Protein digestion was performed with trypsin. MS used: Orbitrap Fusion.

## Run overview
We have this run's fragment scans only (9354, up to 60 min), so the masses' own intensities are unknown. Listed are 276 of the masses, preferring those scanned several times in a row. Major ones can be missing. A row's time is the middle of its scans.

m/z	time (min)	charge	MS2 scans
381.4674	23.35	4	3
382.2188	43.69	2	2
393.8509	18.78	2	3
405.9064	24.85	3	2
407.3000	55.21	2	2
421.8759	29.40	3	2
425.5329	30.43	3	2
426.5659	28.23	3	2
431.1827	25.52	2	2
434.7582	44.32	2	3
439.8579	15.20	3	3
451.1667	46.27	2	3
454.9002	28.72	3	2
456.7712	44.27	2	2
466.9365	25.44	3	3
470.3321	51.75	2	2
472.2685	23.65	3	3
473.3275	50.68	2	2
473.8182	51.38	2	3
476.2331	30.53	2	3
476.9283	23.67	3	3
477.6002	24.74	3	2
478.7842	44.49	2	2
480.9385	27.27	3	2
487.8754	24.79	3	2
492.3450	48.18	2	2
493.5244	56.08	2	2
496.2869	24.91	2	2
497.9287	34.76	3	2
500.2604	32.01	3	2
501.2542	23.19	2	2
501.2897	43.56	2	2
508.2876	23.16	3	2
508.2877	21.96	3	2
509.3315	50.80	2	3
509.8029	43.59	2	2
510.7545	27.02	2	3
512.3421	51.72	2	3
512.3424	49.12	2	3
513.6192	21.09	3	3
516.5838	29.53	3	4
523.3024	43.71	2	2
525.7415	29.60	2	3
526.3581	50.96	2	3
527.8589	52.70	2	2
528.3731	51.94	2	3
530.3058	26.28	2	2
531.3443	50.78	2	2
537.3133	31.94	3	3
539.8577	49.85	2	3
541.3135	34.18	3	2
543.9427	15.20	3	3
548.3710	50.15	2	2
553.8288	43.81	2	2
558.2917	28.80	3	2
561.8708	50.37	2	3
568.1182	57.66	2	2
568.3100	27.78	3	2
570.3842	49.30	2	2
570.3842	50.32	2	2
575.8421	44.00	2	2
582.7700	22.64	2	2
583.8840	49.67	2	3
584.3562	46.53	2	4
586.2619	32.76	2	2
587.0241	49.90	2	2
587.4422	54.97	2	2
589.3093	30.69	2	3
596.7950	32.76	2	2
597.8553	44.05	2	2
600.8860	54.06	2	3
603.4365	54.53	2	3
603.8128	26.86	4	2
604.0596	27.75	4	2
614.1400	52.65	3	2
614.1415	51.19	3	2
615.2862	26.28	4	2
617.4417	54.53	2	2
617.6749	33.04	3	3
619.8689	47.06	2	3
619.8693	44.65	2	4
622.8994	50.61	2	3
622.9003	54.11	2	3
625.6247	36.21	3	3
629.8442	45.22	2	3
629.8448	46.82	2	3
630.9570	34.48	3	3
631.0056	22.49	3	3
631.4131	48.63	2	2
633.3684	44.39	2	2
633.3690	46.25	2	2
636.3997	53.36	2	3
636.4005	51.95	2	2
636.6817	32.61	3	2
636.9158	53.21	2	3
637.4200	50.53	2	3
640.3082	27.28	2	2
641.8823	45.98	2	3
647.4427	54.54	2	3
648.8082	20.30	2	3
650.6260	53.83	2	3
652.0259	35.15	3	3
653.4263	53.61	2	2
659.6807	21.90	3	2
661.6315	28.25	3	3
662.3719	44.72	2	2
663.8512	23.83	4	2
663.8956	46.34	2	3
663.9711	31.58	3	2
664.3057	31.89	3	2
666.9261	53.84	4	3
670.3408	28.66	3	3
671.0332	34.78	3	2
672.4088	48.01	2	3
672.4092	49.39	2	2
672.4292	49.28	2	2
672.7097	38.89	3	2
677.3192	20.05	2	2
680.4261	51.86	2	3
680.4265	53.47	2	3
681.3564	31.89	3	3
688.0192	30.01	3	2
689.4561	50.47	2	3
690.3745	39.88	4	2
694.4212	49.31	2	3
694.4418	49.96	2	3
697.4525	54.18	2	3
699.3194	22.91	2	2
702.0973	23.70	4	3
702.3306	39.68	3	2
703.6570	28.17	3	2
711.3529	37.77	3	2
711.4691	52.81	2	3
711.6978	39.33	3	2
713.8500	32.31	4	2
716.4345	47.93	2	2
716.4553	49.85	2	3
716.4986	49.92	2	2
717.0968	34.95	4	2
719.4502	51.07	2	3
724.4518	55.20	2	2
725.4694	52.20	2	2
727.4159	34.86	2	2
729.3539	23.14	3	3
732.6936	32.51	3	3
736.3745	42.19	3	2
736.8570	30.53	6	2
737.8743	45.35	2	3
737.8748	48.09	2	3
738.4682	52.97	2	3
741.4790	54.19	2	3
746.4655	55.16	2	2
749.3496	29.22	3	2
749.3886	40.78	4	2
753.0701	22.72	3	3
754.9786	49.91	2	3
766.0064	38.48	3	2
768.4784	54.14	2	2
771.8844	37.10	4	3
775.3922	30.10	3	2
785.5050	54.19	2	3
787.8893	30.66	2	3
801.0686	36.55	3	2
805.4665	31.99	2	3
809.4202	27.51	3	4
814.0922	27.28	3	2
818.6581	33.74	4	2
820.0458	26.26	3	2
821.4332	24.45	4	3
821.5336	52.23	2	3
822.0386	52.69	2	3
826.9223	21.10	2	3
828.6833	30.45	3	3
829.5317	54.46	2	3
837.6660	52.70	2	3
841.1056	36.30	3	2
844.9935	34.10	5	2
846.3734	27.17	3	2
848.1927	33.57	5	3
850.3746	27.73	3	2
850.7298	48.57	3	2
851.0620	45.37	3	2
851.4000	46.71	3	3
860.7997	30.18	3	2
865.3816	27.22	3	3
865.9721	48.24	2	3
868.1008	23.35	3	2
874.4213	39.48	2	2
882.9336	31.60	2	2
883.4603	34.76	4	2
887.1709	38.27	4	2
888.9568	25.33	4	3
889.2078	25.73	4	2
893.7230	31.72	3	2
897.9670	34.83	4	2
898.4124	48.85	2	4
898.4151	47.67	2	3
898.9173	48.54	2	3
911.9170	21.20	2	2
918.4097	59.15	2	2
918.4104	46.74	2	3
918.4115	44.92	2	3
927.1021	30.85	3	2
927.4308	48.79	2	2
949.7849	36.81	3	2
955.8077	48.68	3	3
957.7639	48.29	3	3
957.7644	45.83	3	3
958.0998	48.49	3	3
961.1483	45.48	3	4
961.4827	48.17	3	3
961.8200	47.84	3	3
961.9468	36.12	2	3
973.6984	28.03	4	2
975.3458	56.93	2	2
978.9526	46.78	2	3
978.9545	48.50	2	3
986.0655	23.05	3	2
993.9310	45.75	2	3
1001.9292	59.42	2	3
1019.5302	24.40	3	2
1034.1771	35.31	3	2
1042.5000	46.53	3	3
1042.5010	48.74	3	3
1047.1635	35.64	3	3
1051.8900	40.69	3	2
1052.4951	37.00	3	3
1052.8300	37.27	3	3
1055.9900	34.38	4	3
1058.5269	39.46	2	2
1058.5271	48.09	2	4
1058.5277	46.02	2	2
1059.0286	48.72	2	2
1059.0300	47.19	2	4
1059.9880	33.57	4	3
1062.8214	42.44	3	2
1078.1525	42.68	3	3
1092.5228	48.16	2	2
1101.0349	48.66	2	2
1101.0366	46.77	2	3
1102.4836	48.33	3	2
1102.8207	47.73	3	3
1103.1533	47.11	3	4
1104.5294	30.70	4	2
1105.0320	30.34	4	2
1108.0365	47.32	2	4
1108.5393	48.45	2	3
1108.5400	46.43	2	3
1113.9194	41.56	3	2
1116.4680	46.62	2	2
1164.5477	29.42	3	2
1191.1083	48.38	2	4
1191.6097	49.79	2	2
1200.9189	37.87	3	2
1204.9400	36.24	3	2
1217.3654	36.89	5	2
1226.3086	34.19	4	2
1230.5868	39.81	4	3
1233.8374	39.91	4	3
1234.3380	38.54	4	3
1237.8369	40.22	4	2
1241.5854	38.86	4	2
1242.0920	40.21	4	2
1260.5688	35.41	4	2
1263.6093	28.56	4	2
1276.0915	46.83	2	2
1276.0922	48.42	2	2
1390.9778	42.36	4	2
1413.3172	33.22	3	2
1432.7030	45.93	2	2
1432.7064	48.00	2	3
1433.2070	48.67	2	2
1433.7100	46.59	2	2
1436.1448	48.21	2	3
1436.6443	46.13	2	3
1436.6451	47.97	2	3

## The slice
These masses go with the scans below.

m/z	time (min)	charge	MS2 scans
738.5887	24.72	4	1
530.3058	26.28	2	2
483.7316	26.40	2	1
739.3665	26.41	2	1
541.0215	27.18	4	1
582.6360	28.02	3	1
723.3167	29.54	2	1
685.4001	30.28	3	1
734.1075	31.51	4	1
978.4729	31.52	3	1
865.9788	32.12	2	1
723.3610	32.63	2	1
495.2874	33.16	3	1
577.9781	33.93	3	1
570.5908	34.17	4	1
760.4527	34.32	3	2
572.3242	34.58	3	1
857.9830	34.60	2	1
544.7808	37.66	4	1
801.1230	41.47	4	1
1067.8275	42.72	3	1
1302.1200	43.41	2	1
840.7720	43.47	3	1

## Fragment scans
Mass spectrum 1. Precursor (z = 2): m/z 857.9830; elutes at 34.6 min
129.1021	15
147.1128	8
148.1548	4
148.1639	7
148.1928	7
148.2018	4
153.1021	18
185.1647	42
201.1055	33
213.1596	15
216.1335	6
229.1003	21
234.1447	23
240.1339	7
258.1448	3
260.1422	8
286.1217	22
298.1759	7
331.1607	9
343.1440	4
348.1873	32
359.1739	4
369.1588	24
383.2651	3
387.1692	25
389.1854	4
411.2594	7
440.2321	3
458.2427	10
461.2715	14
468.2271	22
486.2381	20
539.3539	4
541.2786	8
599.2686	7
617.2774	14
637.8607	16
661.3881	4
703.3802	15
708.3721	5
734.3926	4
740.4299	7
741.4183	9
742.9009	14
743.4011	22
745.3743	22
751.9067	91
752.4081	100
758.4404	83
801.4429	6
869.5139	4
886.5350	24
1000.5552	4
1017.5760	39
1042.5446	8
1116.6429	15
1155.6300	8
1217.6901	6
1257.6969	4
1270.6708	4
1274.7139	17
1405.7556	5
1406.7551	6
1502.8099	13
What each peak is: y1-H2O 129.1021, y1 147.1128, a2 185.1647, PM-CO internal 201.1055, b2 213.1596, y2-H2O 216.1335, PM internal 229.1003, y2 234.1447, GTV-H2O internal 240.1339, GTV internal 258.1448, MK internal 260.1422, PMG internal 286.1217, PSI internal 298.1759, y3-NH3 331.1607, y3 348.1873, PMGT internal 387.1692, MGTV internal 389.1854, PSII internal 411.2594, y4 461.2715, PMGTV internal 486.2381, PMGTVM internal 617.2774, y12++ 637.8607, y6 661.3881, y13++ 703.3802, y7-H2O 740.4299, b14++ 741.4183, y14-H2O++ 742.9009, y14-H2O++ 13C 743.4011, y14++ 751.9067, y14++ 13C 752.4081, y7 758.4404, y15++ 801.4429, y8-NH3 869.5139, y8 886.5350, y9-NH3 1000.5552, y9 1017.5760, y10 1116.6429, y11 1217.6901, y12-NH3 1257.6969, y12 1274.7139, y13 1405.7556, y13 13C 1406.7551, y14 1502.8099
Putative peptide: IVPMGTVMKPSIINSK (confidence 0.99)

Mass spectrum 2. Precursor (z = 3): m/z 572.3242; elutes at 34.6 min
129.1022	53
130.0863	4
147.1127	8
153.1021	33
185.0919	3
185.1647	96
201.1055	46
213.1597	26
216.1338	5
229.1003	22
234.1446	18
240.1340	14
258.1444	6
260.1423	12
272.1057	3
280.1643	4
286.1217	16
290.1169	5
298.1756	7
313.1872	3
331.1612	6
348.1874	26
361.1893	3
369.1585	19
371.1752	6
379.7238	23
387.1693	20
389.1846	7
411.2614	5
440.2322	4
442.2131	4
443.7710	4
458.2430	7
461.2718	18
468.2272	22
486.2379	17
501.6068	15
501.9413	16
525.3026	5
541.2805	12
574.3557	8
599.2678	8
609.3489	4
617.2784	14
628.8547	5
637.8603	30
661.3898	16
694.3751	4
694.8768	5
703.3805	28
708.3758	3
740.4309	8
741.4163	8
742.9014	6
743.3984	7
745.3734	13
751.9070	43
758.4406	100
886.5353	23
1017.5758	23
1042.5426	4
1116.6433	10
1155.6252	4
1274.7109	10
The same neutral mass as scan 1, at another charge and at about the same time. The peaks in common include scan 1's y7, y8, y9, y10, y12, y12++, y13++ and y14++.
What each peak is: y1-H2O 129.1022, y1-NH3 130.0863, y1 147.1127, PS internal 185.0919, a2 185.1647, PM-CO internal 201.1055, b2 213.1597, y2-H2O 216.1338, PM internal 229.1003, y2 234.1446, GTV-H2O internal 240.1340, GTV internal 258.1444, MK internal 260.1423, MGT-H2O internal 272.1057, PSI-H2O internal 280.1643, PMG internal 286.1217, MGT internal 290.1169, PSI internal 298.1756, KPS internal 313.1872, y3-NH3 331.1612, y3 348.1874, y7++ 379.7238, PMGT internal 387.1693, MGTV internal 389.1846, PSII internal 411.2614, y8++ 443.7710, y4 461.2718, PMGTV internal 486.2379, y14+++ 501.6068, y14+++ 13C 501.9413, PSIIN internal 525.3026, y5 574.3557, y11++ 609.3489, PMGTVM internal 617.2784, y12-H2O++ 628.8547, y12++ 637.8603, y6 661.3898, y13-H2O++ 694.3751, y13-H2O++ 13C 694.8768, y13++ 703.3805, y7-H2O 740.4309, b14++ 741.4163, y14-H2O++ 742.9014, y14-NH3++ 743.3984, y14++ 751.9070, y7 758.4406, y8 886.5353, y9 1017.5758, y10 1116.6433, y12 1274.7109
Putative peptide: IVPMGTVMKPSIINSK (confidence 0.99)

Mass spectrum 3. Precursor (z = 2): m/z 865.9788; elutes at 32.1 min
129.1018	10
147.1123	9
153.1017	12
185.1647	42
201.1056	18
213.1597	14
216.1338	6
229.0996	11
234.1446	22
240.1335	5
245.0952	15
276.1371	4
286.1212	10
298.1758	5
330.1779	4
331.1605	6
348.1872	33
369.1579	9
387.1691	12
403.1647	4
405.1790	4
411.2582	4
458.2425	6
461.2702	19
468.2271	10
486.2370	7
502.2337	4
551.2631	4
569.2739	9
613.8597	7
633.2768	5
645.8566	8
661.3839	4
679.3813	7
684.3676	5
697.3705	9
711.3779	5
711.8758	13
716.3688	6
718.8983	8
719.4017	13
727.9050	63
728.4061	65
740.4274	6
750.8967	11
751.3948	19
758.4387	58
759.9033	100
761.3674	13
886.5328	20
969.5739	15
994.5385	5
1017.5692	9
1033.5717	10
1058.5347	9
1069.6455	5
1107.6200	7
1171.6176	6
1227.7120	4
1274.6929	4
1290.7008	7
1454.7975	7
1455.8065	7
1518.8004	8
Compared with scan 1, this peptide measures about 15.99 Da heavier. The peaks in common include that scan's b2, y1, y2, y3, y4, y6, y7 and y8. Moved by the same mass, divided by the ion's charge: that scan's y9 to 1033.5717, y12 to 1290.7008, y12++ to 645.8566, y13++ to 711.3779, y14 to 1518.8004.
What each peak is: y1-H2O 129.1018, y1 147.1123, a2 185.1647, PM-CO internal 201.1056, b2 213.1597, y2-H2O 216.1338, PM internal 229.0996, y2 234.1446, M[Oxidation]K internal 276.1371, PMG internal 286.1212, PSI internal 298.1758, y3-H2O 330.1779, y3-NH3 331.1605, y3 348.1872, PMGT internal 387.1691, GTVM[Oxidation] internal 405.1790, PSII internal 411.2582, y4 461.2702, PMGTV internal 486.2370, y12-CH4SO++ 613.8597, PMGTVM[Oxidation] internal 633.2768, y12++ 645.8566, y6 661.3839, y13-CH4SO++ 679.3813, y13++ 711.3779, y14-CH4SO++ 727.9050, y14-CH4SO++ 13C 728.4061, y7-H2O 740.4274, y14-H2O++ 750.8967, y14-NH3++ 751.3948, y7 758.4387, y14++ 759.9033, y8 886.5328, y9-CH4SO 969.5739, y9 1033.5717, y12 1290.7008, y14-CH4SO 1454.7975, y14-CH4SO 13C 1455.8065, y14 1518.8004
Putative peptide: IVPMGTVM[Oxidation]KPSIINSK (confidence 0.95)

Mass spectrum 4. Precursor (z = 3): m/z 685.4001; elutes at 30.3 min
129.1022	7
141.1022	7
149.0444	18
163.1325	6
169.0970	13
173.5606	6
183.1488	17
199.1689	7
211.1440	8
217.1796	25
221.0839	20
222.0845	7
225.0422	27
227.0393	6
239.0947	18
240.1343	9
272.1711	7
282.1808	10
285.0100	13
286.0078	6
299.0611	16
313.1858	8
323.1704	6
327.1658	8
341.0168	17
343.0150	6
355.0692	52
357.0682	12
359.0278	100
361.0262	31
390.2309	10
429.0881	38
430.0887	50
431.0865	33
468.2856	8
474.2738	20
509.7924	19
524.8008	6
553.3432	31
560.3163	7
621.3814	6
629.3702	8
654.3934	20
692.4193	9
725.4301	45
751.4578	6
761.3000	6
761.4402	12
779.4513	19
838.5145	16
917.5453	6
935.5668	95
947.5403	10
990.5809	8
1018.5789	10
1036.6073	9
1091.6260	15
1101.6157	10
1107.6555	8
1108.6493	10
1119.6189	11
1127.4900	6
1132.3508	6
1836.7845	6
What each peak is: APA internal 240.1343, y2 272.1711, PLA internal 282.1808, PAAS internal 327.1658, b8++ 390.2309, y9++ 468.2856, b10++ 474.2738, b11++ 509.7924, y5 553.3432, b12++ 560.3163, b6 621.3814, y13-H2O++ 629.3702, y6 654.3934, b7 692.4193, y7 725.4301, a8 751.4578, b8-H2O 761.4402, b8 779.4513, y8 838.5145, y9 935.5668, b10 947.5403, a11 990.5809, b11 1018.5789, y10 1036.6073, a12 1091.6260, b12-H2O 1101.6157, y11 1107.6555, y11 13C 1108.6493, b12 1119.6189
Putative peptide: KRPAPAASPAATPLATPLAPR (confidence 0.99)

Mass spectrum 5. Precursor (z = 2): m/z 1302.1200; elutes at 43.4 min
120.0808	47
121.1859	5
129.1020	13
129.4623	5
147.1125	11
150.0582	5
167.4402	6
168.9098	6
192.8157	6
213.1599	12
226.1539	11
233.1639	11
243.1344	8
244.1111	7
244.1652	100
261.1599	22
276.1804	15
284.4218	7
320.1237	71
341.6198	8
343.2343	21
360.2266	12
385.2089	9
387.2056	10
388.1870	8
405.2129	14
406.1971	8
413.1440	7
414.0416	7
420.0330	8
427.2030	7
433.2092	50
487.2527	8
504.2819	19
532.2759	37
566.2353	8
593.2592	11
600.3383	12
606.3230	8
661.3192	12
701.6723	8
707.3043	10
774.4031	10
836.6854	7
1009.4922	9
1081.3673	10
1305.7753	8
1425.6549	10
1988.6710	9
What each peak is: immonium F 120.0808, y1-H2O 129.1020, y1 147.1125, LV internal 213.1599, y2-H2O 226.1539, FL-CO internal 233.1639, IE internal 243.1344, y2 244.1652, FL internal 261.1599, b3 320.1237, y3 343.2343, FLV internal 360.2266, IEY-H2O internal 388.1870, a4 405.2129, IEY internal 406.1971, b4 433.2092, a5 504.2819, b5 532.2759, b7 774.4031, y8 1009.4922
Putative peptide: GDFLVIEYLEWDNC[Carbamidomethyl]YTEIVPK (confidence 0.90)

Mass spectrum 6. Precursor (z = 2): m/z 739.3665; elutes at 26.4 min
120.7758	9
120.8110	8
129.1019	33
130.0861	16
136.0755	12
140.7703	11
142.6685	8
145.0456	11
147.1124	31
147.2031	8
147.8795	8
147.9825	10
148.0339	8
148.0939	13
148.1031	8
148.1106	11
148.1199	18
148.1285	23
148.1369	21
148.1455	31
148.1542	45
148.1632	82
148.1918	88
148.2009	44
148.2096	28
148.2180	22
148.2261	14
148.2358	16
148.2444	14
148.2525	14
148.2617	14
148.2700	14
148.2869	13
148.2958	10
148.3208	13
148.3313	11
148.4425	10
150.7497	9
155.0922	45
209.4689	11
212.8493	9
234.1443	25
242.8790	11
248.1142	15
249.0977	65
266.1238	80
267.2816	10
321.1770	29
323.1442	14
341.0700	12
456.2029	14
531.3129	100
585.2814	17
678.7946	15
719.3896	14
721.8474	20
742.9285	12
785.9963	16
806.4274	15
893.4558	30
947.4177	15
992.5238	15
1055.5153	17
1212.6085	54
What each peak is: y1-H2O 129.1019, y1-NH3 130.0861, immonium Y 136.0755, y1 147.1124, y2 234.1443, b2-H2O 248.1142, b2-NH3 249.0977, b2 266.1238, y3 321.1770, b3 323.1442, y5 531.3129, b5 585.2814, y7 719.3896, y8 806.4274, y9 893.4558, b9 947.4177, y10 992.5238, y12 1212.6085
Putative peptide: HQGYVSSSTPISSK (confidence 0.99)

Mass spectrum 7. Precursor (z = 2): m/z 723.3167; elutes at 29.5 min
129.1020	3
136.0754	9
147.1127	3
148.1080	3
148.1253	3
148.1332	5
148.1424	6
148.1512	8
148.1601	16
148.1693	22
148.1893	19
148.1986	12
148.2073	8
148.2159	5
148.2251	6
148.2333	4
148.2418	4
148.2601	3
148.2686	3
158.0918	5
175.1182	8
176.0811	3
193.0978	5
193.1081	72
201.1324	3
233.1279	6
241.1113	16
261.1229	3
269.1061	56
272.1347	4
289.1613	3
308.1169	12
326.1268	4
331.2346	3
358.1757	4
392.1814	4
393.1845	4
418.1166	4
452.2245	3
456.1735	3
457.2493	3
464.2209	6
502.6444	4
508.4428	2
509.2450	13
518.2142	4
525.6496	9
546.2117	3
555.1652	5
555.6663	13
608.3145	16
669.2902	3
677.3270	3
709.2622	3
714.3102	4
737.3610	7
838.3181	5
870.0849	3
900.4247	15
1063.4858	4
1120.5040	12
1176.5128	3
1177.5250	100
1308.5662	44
What each peak is: immonium Y 136.0754, y1-NH3 158.0918, y1 175.1182, a2 241.1113, b2 269.1061, y3-NH3 272.1347, y3 289.1613, b3-H2O 308.1169, b3 326.1268, YEV internal 392.1814, y4 452.2245, YYE internal 456.1735, y5 509.2450, a5 518.2142, b5 546.2117, y6 608.3145, precursor-H2O++ 714.3102, y7 737.3610, b7 838.3181, y8 900.4247, y9 1063.4858, y10 1120.5040, y11 1177.5250, y12 1308.5662
Putative peptide: HMGGYYEVGYGGR (confidence 0.99)

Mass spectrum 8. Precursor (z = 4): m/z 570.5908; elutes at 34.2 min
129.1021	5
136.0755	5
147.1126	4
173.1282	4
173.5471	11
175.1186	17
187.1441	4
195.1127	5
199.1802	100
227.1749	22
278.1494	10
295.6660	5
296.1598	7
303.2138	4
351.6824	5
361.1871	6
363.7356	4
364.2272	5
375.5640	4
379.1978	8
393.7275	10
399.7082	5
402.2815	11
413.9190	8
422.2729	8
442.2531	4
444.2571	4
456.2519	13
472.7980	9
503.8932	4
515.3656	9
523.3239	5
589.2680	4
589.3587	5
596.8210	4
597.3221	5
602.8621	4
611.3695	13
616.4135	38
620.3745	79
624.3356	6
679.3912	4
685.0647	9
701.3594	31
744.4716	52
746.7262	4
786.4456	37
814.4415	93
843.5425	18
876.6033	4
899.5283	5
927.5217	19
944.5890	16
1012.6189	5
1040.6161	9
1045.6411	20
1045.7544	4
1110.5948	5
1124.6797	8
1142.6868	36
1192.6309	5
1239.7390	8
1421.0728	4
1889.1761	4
What each peak is: y1 175.1186, PP internal 195.1127, a2 199.1802, b2 227.1749, PPT-H2O internal 278.1494, PPT internal 296.1598, y2 303.2138, y6-H2O++ 363.7356, y6-NH3++ 364.2272, y3 402.2815, y11+++ 413.9190, y7++ 422.2729, SSLR internal 444.2571, y8++ 472.7980, y4 515.3656, y9++ 523.3239, y11-H2O++ 611.3695, y5 616.4135, y11++ 620.3745, PPTTVQ internal 624.3356, y18+++ 685.0647, y6 744.4716, y7 843.5425, a8 899.5283, b8 927.5217, y8 944.5890, a9 1012.6189, b9 1040.6161, y9 1045.6411, y10-H2O 1124.6797, y10 1142.6868, y11 1239.7390
Putative peptide: LISSLREQLPPTTVQTIVKR (confidence 0.99)

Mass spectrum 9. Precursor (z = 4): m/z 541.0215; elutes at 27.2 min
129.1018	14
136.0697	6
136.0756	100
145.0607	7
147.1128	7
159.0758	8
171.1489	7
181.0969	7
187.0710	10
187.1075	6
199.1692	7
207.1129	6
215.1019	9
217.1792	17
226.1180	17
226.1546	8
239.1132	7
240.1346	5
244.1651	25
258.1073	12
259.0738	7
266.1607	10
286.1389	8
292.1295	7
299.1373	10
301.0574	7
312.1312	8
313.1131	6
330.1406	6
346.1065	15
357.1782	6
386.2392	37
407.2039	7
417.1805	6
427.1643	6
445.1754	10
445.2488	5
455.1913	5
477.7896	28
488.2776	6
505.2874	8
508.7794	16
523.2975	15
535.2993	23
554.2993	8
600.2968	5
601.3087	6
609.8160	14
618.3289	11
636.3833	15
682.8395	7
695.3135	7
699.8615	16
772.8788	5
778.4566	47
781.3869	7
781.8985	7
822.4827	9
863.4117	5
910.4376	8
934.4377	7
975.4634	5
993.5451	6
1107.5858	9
What each peak is: y1-H2O 129.1018, immonium Y 136.0756, b2 145.0607, y1 147.1128, b3-H2O 226.1180, y2-H2O 226.1546, y2 244.1651, DAA internal 258.1073, VDA internal 286.1389, QNS-H2O internal 312.1312, QNS internal 330.1406, VDAA internal 357.1782, PATH internal 407.2039, y8-NH3++ 445.2488, YYQ internal 455.1913, y9-H2O++ 488.2776, PATHK internal 535.2993, y10++ 554.2993, b7 600.2968, y11-NH3++ 609.8160, y11++ 618.3289, y12++ 699.8615, y13-NH3++ 772.8788, y7 778.4566, y13++ 781.3869, y9 993.5451, y10 1107.5858
Putative peptide: GSVVDAAYYQNSQPATHKPK (confidence 0.90)

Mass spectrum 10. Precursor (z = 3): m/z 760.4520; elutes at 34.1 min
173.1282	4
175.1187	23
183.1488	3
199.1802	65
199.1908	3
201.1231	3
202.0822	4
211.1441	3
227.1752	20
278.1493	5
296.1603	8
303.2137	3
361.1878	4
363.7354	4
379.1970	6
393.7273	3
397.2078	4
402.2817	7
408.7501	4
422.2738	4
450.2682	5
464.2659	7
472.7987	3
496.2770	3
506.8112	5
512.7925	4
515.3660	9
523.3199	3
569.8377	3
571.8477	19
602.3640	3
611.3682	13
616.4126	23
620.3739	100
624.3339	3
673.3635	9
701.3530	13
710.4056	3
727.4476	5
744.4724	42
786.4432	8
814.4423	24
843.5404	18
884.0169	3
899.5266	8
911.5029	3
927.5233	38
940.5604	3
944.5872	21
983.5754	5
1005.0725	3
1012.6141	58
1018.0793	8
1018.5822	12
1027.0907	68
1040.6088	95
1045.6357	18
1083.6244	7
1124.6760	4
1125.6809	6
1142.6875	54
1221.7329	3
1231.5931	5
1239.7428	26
The same neutral mass as scan 8, in a different charge state and at about the same time. The peaks in common include scan 8's y7++, y8, y8++, y9, y9++, y10, y11 and y11++.
What each peak is: IS-CO internal 173.1282, y1 175.1187, LP-CO internal 183.1488, a2 199.1802, IS internal 201.1231, LP internal 211.1441, b2 227.1752, PPT-H2O internal 278.1493, PPT internal 296.1603, y2 303.2137, y6-H2O++ 363.7354, PPTT internal 397.2078, y3 402.2817, y7++ 422.2738, b8++ 464.2659, y8++ 472.7987, PPTTV internal 496.2770, y4 515.3660, y9++ 523.3199, y10++ 571.8477, y11-H2O++ 611.3682, y5 616.4126, y11++ 620.3739, PPTTVQ internal 624.3339, y6-NH3 727.4476, y6 744.4724, y7 843.5404, a8 899.5266, b8 927.5233, y8 944.5872, y17++ 983.5754, a9 1012.6141, y18-H2O++ 1018.0793, y18-NH3++ 1018.5822, y18++ 1027.0907, b9 1040.6088, y9 1045.6357, y19++ 1083.6244, y10-H2O 1124.6760, y10 1142.6875, y11-H2O 1221.7329, y11 1239.7428
Putative peptide: LISSLREQLPPTTVQTIVKR (confidence 0.99)

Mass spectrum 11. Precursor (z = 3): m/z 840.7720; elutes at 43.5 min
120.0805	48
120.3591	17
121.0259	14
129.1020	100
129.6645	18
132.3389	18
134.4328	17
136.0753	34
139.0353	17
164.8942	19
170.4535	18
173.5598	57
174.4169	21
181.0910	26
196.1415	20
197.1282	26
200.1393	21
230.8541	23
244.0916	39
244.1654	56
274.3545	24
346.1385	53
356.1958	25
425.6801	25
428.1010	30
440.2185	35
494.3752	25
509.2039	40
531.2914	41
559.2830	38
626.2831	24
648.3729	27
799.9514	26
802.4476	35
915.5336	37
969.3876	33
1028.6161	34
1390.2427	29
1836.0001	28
What each peak is: immonium F 120.0805, y1-H2O 129.1020, immonium Y 136.0753, y2 244.1654, b3-H2O 346.1385, QDPV internal 440.2185, b4-H2O 509.2039, b5 626.2831, y6 648.3729, y8 802.4476, y9 915.5336, y10 1028.6161
Putative peptide: DFTYVAQDPVDQLLLGPAYGIPK (confidence 0.90)

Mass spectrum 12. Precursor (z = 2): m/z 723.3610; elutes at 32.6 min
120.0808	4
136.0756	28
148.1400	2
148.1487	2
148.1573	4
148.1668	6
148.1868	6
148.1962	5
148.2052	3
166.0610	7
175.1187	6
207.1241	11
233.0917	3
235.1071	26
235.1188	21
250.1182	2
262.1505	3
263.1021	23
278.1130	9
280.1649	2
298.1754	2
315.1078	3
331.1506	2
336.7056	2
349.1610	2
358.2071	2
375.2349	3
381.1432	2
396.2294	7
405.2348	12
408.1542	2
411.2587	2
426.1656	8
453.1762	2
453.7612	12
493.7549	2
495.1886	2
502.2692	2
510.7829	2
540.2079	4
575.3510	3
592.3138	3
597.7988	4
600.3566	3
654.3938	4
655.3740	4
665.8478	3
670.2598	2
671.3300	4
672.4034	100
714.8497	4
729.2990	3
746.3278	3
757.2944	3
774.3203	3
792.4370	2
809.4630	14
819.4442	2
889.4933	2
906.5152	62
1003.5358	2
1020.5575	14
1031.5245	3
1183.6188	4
What each peak is: immonium F 120.0808, immonium Y 136.0756, y1 175.1187, PH-CO internal 207.1241, a2 235.1071, PH internal 235.1188, YN-CO internal 250.1182, y2 262.1505, b2 263.1021, YN internal 278.1130, PTV-H2O internal 280.1649, PTV internal 298.1754, y6++ 336.7056, NPH internal 349.1610, y3-NH3 358.2071, y3 375.2349, y7-H2O++ 396.2294, y7++ 405.2348, b3-H2O 408.1542, PTVL internal 411.2587, b3 426.1656, y8++ 453.7612, y9-NH3++ 502.2692, y9++ 510.7829, b4 540.2079, y5 575.3510, y10++ 592.3138, y6-H2O 654.3938, y6-NH3 655.3740, y11++ 665.8478, y6 672.4034, precursor-NH3++ 714.8497, a6 746.3278, b6-NH3 757.2944, b6 774.3203, y7-NH3 792.4370, y7 809.4630, y8-NH3 889.4933, y8 906.5152, y9-NH3 1003.5358, y9 1020.5575, y10 1183.6188
Putative peptide: DFYNPHPTVLSR (confidence 0.99)

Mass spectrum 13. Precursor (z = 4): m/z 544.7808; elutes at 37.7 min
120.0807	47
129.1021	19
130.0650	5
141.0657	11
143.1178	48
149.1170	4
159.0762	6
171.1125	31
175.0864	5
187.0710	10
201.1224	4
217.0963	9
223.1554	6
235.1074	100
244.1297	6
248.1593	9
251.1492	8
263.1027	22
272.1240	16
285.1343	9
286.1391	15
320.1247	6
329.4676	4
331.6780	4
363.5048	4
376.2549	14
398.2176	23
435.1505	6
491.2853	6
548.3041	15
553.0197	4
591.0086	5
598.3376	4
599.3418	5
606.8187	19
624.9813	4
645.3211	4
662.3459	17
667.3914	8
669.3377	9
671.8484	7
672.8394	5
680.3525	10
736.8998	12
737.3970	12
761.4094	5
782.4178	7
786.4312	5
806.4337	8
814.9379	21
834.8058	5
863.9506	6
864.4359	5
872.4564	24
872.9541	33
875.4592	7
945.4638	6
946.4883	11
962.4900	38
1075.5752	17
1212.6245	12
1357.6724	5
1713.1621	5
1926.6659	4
What each peak is: immonium F 120.0807, y1-H2O 129.1021, a2 143.1178, AD-CO internal 159.0762, b2 171.1125, AD internal 187.0710, IS internal 201.1224, HI-CO internal 223.1554, DF-CO internal 235.1074, DK internal 244.1297, y2 248.1593, HI internal 251.1492, DF internal 263.1027, DGV internal 272.1240, FH internal 285.1343, b3 286.1391, FDG internal 320.1247, y6++ 331.6780, y3 376.2549, LFH internal 398.2176, DFDG internal 435.1505, y4 491.2853, y5 548.3041, y11++ 606.8187, y6-NH3 645.3211, y6 662.3459, y18+++ 669.3377, y12-NH3++ 671.8484, y12++ 680.3525, y13++ 736.8998, y13++ 13C 737.3970, y7 761.4094, y14++ 786.4312, y15-NH3++ 806.4337, y15++ 814.9379, y16-NH3++ 863.9506, y16++ 872.4564, y16++ 13C 872.9541, y8 875.4592, y9-NH3 945.4638, y9 962.4900, y10 1075.5752, y11 1212.6245
Putative peptide: VADFDGVLFHISNVNGDKTK (confidence 0.99)

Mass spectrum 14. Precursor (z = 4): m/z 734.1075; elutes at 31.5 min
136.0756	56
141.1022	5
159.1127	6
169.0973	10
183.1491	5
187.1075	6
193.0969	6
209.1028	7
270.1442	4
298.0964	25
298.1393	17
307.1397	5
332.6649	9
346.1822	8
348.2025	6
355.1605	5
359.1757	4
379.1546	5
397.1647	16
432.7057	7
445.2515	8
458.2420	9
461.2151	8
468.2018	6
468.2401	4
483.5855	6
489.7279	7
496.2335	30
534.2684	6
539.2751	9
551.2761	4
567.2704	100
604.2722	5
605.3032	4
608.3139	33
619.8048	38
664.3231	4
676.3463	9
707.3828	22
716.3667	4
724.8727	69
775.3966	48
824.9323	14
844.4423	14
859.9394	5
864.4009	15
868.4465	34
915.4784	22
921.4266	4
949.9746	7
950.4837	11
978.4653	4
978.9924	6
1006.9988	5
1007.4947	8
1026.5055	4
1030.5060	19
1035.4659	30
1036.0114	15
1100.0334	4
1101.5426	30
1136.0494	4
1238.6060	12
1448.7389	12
What each peak is: immonium Y 136.0756, AP-CO internal 141.1022, SV-CO internal 159.1127, AP internal 169.0973, SV internal 187.1075, HA internal 209.1028, b2 298.0964, PAE internal 298.1393, b6++ 332.6649, y3 346.1822, PLH internal 348.2025, PAEG internal 355.1605, b7-H2O++ 359.1757, b3-H2O 379.1546, b3 397.1647, b8++ 432.7057, y4 445.2515, y8++ 458.2420, b9++ 461.2151, a4 468.2401, y13+++ 483.5855, b10++ 489.7279, b4 496.2335, PLHAD internal 534.2684, a5 539.2751, y10++ 551.2761, b5 567.2704, PLHADA internal 605.3032, y5 608.3139, y11++ 619.8048, b6 664.3231, y12++ 676.3463, y6 707.3828, y13-NH3++ 716.3667, y13++ 724.8727, y14++ 775.3966, y15++ 824.9323, y7 844.4423, y16-NH3++ 859.9394, b8 864.4009, y16++ 868.4465, y8 915.4784, b9 921.4266, y17++ 949.9746, y17++ 13C 950.4837, y19++ 1006.9988, y19++ 13C 1007.4947, y20-H2O++ 1026.5055, y9 1030.5060, b11 1035.4659, y21++ 1100.0334, y10 1101.5426, y11 1238.6060, y13 1448.7389
Putative peptide: HC[Carbamidomethyl]VVAPAEGGGYSVTPLHADAHVYVNGR (confidence 0.99)

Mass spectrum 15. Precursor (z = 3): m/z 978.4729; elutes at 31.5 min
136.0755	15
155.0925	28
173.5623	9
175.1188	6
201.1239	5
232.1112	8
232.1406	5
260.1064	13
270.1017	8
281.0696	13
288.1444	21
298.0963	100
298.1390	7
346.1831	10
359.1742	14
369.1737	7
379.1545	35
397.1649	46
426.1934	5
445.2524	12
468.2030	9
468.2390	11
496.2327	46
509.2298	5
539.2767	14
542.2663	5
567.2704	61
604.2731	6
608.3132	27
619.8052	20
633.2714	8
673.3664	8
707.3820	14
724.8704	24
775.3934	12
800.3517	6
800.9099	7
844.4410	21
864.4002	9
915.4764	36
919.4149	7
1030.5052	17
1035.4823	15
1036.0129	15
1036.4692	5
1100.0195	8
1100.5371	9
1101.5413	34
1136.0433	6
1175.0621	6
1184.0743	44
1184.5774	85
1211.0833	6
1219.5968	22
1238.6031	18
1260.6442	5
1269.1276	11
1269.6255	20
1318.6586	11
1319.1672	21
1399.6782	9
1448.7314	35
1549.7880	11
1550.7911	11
Same neutral mass as scan 14, at another charge and at about the same time. Shared peaks include that scan's y9, y10, y11, y11++, y13, y13++, y14++ and y21++.
What each peak is: immonium Y 136.0755, y1 175.1188, VT internal 201.1239, C[Carbamidomethyl]V-CO internal 232.1112, y2 232.1406, C[Carbamidomethyl]V internal 260.1064, a2 270.1017, b2 298.0963, PAE internal 298.1390, y3 346.1831, b7-H2O++ 359.1742, a3 369.1737, b3-H2O 379.1545, b3 397.1649, y4 445.2524, a4 468.2390, b4 496.2327, b11-H2O++ 509.2298, a5 539.2767, y10-H2O++ 542.2663, b5 567.2704, y5 608.3132, y11++ 619.8052, y6 707.3820, y13++ 724.8704, y14++ 775.3934, y7 844.4410, b8 864.4002, y8 915.4764, y9 1030.5052, y21++ 1100.0195, y10 1101.5413, y23-H2O++ 1175.0621, y23++ 1184.0743, y23++ 13C 1184.5774, y24-NH3++ 1211.0833, y24++ 1219.5968, y11 1238.6031, y25++ 1269.1276, y25++ 13C 1269.6255, y26++ 1318.6586, y26++ 13C 1319.1672, y13 1448.7314, y14 1549.7880, y14 13C 1550.7911
Putative peptide: HC[Carbamidomethyl]VVAPAEGGGYSVTPLHADAHVYVNGR (confidence 0.99)

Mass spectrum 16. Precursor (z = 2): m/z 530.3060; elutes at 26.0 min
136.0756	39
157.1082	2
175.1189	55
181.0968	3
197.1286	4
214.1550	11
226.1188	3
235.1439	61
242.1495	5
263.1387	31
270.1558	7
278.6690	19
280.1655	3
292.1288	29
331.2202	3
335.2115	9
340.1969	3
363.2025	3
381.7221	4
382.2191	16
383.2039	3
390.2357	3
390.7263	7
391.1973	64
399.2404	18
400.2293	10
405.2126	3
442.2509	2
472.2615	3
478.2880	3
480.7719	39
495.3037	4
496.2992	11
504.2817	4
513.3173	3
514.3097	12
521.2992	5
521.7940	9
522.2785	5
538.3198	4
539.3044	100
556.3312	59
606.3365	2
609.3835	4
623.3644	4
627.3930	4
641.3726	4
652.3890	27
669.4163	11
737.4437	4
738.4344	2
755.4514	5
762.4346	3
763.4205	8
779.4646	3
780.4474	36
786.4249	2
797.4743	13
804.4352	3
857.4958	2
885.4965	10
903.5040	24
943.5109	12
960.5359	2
What each peak is: immonium Y 136.0756, y1-H2O 157.1082, y1 175.1189, QI-CO internal 214.1550, PQ internal 226.1188, a2 235.1439, QI internal 242.1495, b2 263.1387, y4-NH3++ 270.1558, y4++ 278.6690, YQ internal 292.1288, y2 331.2202, y5++ 335.2115, a3 363.2025, PQR internal 382.2191, y6-NH3++ 390.7263, b3 391.1973, y6++ 399.2404, YQI internal 405.2126, y3-NH3 442.2509, y7-NH3++ 472.2615, y7++ 480.7719, IPQR internal 495.3037, b4 504.2817, precursor-H2O++ 521.2992, precursor-NH3++ 521.7940, y4-H2O 538.3198, y4-NH3 539.3044, y4 556.3312, y5-NH3 652.3890, y5 669.4163, y6-NH3 780.4474, y6 797.4743, a7 857.4958, b7 885.4965, y7-NH3 943.5109, y7 960.5359
Putative peptide: VYQIPQRR (confidence 0.99)

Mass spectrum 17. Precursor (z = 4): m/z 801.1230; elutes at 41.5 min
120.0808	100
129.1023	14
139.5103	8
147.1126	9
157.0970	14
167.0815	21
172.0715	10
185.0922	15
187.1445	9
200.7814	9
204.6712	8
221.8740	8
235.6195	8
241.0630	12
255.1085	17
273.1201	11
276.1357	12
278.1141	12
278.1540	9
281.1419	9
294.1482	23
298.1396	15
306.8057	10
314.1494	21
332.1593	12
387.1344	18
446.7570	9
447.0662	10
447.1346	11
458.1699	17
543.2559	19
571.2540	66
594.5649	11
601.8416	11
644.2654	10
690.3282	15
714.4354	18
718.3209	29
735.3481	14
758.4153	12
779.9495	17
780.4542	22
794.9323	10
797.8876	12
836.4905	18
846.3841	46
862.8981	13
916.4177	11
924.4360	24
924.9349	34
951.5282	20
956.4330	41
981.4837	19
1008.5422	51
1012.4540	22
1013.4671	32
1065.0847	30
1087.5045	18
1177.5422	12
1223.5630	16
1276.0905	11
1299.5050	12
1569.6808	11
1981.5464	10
What each peak is: immonium F 120.0808, y1-H2O 129.1023, y1 147.1126, y2-H2O 276.1357, y2 294.1482, PEA internal 298.1396, PSF-H2O internal 314.1494, PSF internal 332.1593, b3 387.1344, b4 458.1699, a5 543.2559, b5 571.2540, a6 690.3282, b6 718.3209, y14++ 797.8876, b7 846.3841, y17-CH4SO++ 924.4360, y17-CH4SO++ 13C 924.9349, y17++ 956.4330, b9-H2O 1012.4540, b10 1177.5422
Putative peptide: C[Carbamidomethyl]PEALFQPSFLGMEANGIHETTYNSIM[Oxidation]K (confidence 0.70); C[Carbamidomethyl]PEALFQPSFLGM[Oxidation]EANGIHETTYNSIMK (confidence 0.20)

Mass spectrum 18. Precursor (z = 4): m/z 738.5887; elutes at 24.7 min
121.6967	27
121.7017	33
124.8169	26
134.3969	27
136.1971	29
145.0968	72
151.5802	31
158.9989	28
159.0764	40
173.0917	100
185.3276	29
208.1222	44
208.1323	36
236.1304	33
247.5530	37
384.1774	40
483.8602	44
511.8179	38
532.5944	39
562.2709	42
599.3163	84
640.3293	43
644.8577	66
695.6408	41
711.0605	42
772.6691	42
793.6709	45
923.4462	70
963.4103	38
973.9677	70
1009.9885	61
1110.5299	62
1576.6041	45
What each peak is: a2 145.0968, b2 173.0917, y5 599.3163, y17++ 923.4462, y18++ 973.9677
Putative peptide: TAASGEESSNATSEAASEKKEGTEPPTER (confidence 0.60)

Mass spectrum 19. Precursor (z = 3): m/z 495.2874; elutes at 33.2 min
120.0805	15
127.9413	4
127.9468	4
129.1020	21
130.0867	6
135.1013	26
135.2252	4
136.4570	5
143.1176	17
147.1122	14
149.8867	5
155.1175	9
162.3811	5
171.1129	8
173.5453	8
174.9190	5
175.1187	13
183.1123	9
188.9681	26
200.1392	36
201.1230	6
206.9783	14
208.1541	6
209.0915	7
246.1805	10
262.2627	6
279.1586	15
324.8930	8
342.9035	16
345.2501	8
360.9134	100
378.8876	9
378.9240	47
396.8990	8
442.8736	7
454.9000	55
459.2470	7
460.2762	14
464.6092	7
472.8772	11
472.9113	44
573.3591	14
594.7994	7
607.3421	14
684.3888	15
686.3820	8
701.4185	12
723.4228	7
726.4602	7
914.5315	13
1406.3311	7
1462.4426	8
What each peak is: y1-H2O 129.1020, y1-NH3 130.0867, y1 147.1122, a2 200.1392, y2 246.1805, y3 345.2501, y4 460.2762, y5 573.3591, y6-NH3 684.3888, y6 701.4185, y8 914.5315
Putative peptide: NIDKVNVQLDVVK (confidence 0.99)

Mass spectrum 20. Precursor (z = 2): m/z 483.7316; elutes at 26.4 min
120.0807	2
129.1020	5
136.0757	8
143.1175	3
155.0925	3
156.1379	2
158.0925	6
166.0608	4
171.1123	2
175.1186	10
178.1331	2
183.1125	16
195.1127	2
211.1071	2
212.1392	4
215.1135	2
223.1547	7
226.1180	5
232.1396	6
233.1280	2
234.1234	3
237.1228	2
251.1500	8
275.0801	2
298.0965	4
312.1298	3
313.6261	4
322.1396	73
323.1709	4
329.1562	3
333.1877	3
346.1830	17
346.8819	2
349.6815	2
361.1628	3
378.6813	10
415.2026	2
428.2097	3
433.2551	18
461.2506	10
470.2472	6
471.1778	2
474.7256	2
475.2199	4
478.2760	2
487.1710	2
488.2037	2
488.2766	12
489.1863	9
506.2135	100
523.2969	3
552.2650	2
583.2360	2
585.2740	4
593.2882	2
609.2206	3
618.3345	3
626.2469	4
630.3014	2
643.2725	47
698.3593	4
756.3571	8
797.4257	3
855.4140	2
What each peak is: y1-NH3 158.0925, y1 175.1186, a2 183.1125, b2 211.1071, y2-NH3 215.1135, LH-CO internal 223.1547, y2 232.1396, LH internal 251.1500, C[Carbamidomethyl]N internal 275.0801, HC[Carbamidomethyl] internal 298.0965, y5-NH3++ 313.6261, y5++ 322.1396, y3-NH3 329.1562, y3 346.1830, y6++ 378.6813, a4 433.2551, b4 461.2506, precursor-H2O++ 474.7256, precursor-NH3++ 475.2199, y4-H2O 488.2037, y4-NH3 489.1863, y4 506.2135, y5-NH3 626.2469, y5 643.2725, y6 756.3571
Putative peptide: [Gln->pyro-Glu]-QVLHC[Carbamidomethyl]NGR (confidence 0.99)

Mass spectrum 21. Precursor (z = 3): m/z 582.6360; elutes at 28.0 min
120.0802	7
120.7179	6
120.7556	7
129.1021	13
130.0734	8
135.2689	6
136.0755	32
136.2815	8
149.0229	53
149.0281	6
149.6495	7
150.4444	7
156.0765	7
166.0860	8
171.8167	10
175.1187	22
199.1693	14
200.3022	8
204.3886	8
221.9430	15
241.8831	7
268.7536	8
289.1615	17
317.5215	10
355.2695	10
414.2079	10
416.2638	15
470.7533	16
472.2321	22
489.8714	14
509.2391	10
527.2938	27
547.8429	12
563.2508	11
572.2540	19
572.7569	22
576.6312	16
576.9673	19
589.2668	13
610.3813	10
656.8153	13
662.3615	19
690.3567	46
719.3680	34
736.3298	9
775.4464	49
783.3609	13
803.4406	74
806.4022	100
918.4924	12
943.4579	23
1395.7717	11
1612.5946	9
What each peak is: immonium Y 136.0755, y1 175.1187, b4 414.2079, y3 416.2638, b8++ 470.7533, y8++ 472.2321, b5 527.2938, precursor-H2O+++ 576.6312, precursor-H2O+++ 13C 576.9673, b12-H2O++ 656.8153, a6 662.3615, b6 690.3567, y6 719.3680, a7 775.4464, b7 803.4406, y7 806.4022, y8 943.4579
Putative peptide: RGEALYLHSSSELQR (confidence 0.99)

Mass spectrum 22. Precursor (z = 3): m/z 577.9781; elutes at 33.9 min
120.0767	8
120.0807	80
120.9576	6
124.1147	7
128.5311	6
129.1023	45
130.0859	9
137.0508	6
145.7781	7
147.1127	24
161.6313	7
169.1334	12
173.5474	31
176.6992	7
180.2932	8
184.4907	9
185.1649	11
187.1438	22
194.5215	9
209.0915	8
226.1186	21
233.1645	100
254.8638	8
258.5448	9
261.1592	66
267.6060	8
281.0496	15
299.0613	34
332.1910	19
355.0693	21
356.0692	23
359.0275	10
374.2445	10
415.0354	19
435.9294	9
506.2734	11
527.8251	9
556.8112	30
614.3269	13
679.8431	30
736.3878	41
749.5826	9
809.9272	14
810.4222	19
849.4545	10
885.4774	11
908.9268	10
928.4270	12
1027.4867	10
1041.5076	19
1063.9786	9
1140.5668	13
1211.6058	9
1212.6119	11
What each peak is: immonium F 120.0807, y1-H2O 129.1023, y1-NH3 130.0859, y1 147.1127, a2 233.1645, b2 261.1592, y3 332.1910, b3 374.2445, y11++ 556.8112, y12++ 614.3269, y13++ 679.8431, b14++ 736.3878, y15++ 809.9272, y15++ 13C 810.4222, y9 885.4774, b11-H2O 1212.6119
Putative peptide: LFIMDARPTANAVANK (confidence 0.99)

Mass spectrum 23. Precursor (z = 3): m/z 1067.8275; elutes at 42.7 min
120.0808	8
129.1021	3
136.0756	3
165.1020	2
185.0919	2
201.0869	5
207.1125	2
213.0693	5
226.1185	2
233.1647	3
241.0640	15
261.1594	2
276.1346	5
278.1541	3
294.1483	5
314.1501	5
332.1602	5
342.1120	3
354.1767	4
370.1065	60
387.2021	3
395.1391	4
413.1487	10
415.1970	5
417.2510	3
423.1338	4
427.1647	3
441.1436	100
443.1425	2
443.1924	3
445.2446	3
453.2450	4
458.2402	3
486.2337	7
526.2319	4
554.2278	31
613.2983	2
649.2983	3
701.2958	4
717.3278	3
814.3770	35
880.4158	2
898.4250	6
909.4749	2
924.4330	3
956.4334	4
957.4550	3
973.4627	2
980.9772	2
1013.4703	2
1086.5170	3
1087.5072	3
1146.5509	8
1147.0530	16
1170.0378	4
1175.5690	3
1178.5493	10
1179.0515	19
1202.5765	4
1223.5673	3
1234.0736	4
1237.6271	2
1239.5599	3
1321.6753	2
What each peak is: immonium F 120.0808, y1-H2O 129.1021, immonium Y 136.0756, y2 278.1541, y17-CH4SO++ 924.4330, y17++ 956.4334, y8 957.4550, y9 1086.5170, y21-CH4SO++ 1146.5509, y21-CH4SO++ 13C 1147.0530, y21-NH3++ 1170.0378, y21++ 1178.5493, y21++ 13C 1179.0515, y10 1223.5673, y22-NH3++ 1234.0736
Putative peptide: C[Carbamidomethyl]PEALFQPSFLGM[Oxidation]EANGIHETTYNSIMK (confidence 0.35); C[Carbamidomethyl]PEALFQPSFLGMEANGIHETTYNSIM[Oxidation]K (confidence 0.25)

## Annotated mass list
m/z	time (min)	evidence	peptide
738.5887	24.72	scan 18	TAASGEESSNATSEAASEKKEGTEPPTER (uncertain)
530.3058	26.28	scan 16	VYQIPQRR
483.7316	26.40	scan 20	[Gln->pyro-Glu]-QVLHC[Carbamidomethyl]NGR
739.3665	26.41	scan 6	HQGYVSSSTPISSK
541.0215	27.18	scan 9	GSVVDAAYYQNSQPATHKPK
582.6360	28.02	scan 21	RGEALYLHSSSELQR
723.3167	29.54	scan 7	HMGGYYEVGYGGR
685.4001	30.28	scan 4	KRPAPAASPAATPLATPLAPR
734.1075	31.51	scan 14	HC[Carbamidomethyl]VVAPAEGGGYSVTPLHADAHVYVNGR
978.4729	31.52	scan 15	HC[Carbamidomethyl]VVAPAEGGGYSVTPLHADAHVYVNGR
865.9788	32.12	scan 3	IVPMGTVM[Oxidation]KPSIINSK
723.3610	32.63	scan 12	DFYNPHPTVLSR
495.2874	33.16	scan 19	NIDKVNVQLDVVK
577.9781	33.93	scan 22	LFIMDARPTANAVANK
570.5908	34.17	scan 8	LISSLREQLPPTTVQTIVKR
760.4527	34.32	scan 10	LISSLREQLPPTTVQTIVKR
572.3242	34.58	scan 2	IVPMGTVMKPSIINSK
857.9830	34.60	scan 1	IVPMGTVMKPSIINSK
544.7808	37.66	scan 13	VADFDGVLFHISNVNGDKTK
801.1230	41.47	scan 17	C[Carbamidomethyl]PEALFQPSFLGMEANGIHETTYNSIM[Oxidation]K (site uncertain)
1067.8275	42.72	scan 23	C[Carbamidomethyl]PEALFQPSFLGM[Oxidation]EANGIHETTYNSIMK (only a guess)
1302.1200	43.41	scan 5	GDFLVIEYLEWDNC[Carbamidomethyl]YTEIVPK
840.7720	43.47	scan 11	DFTYVAQDPVDQLLLGPAYGIPK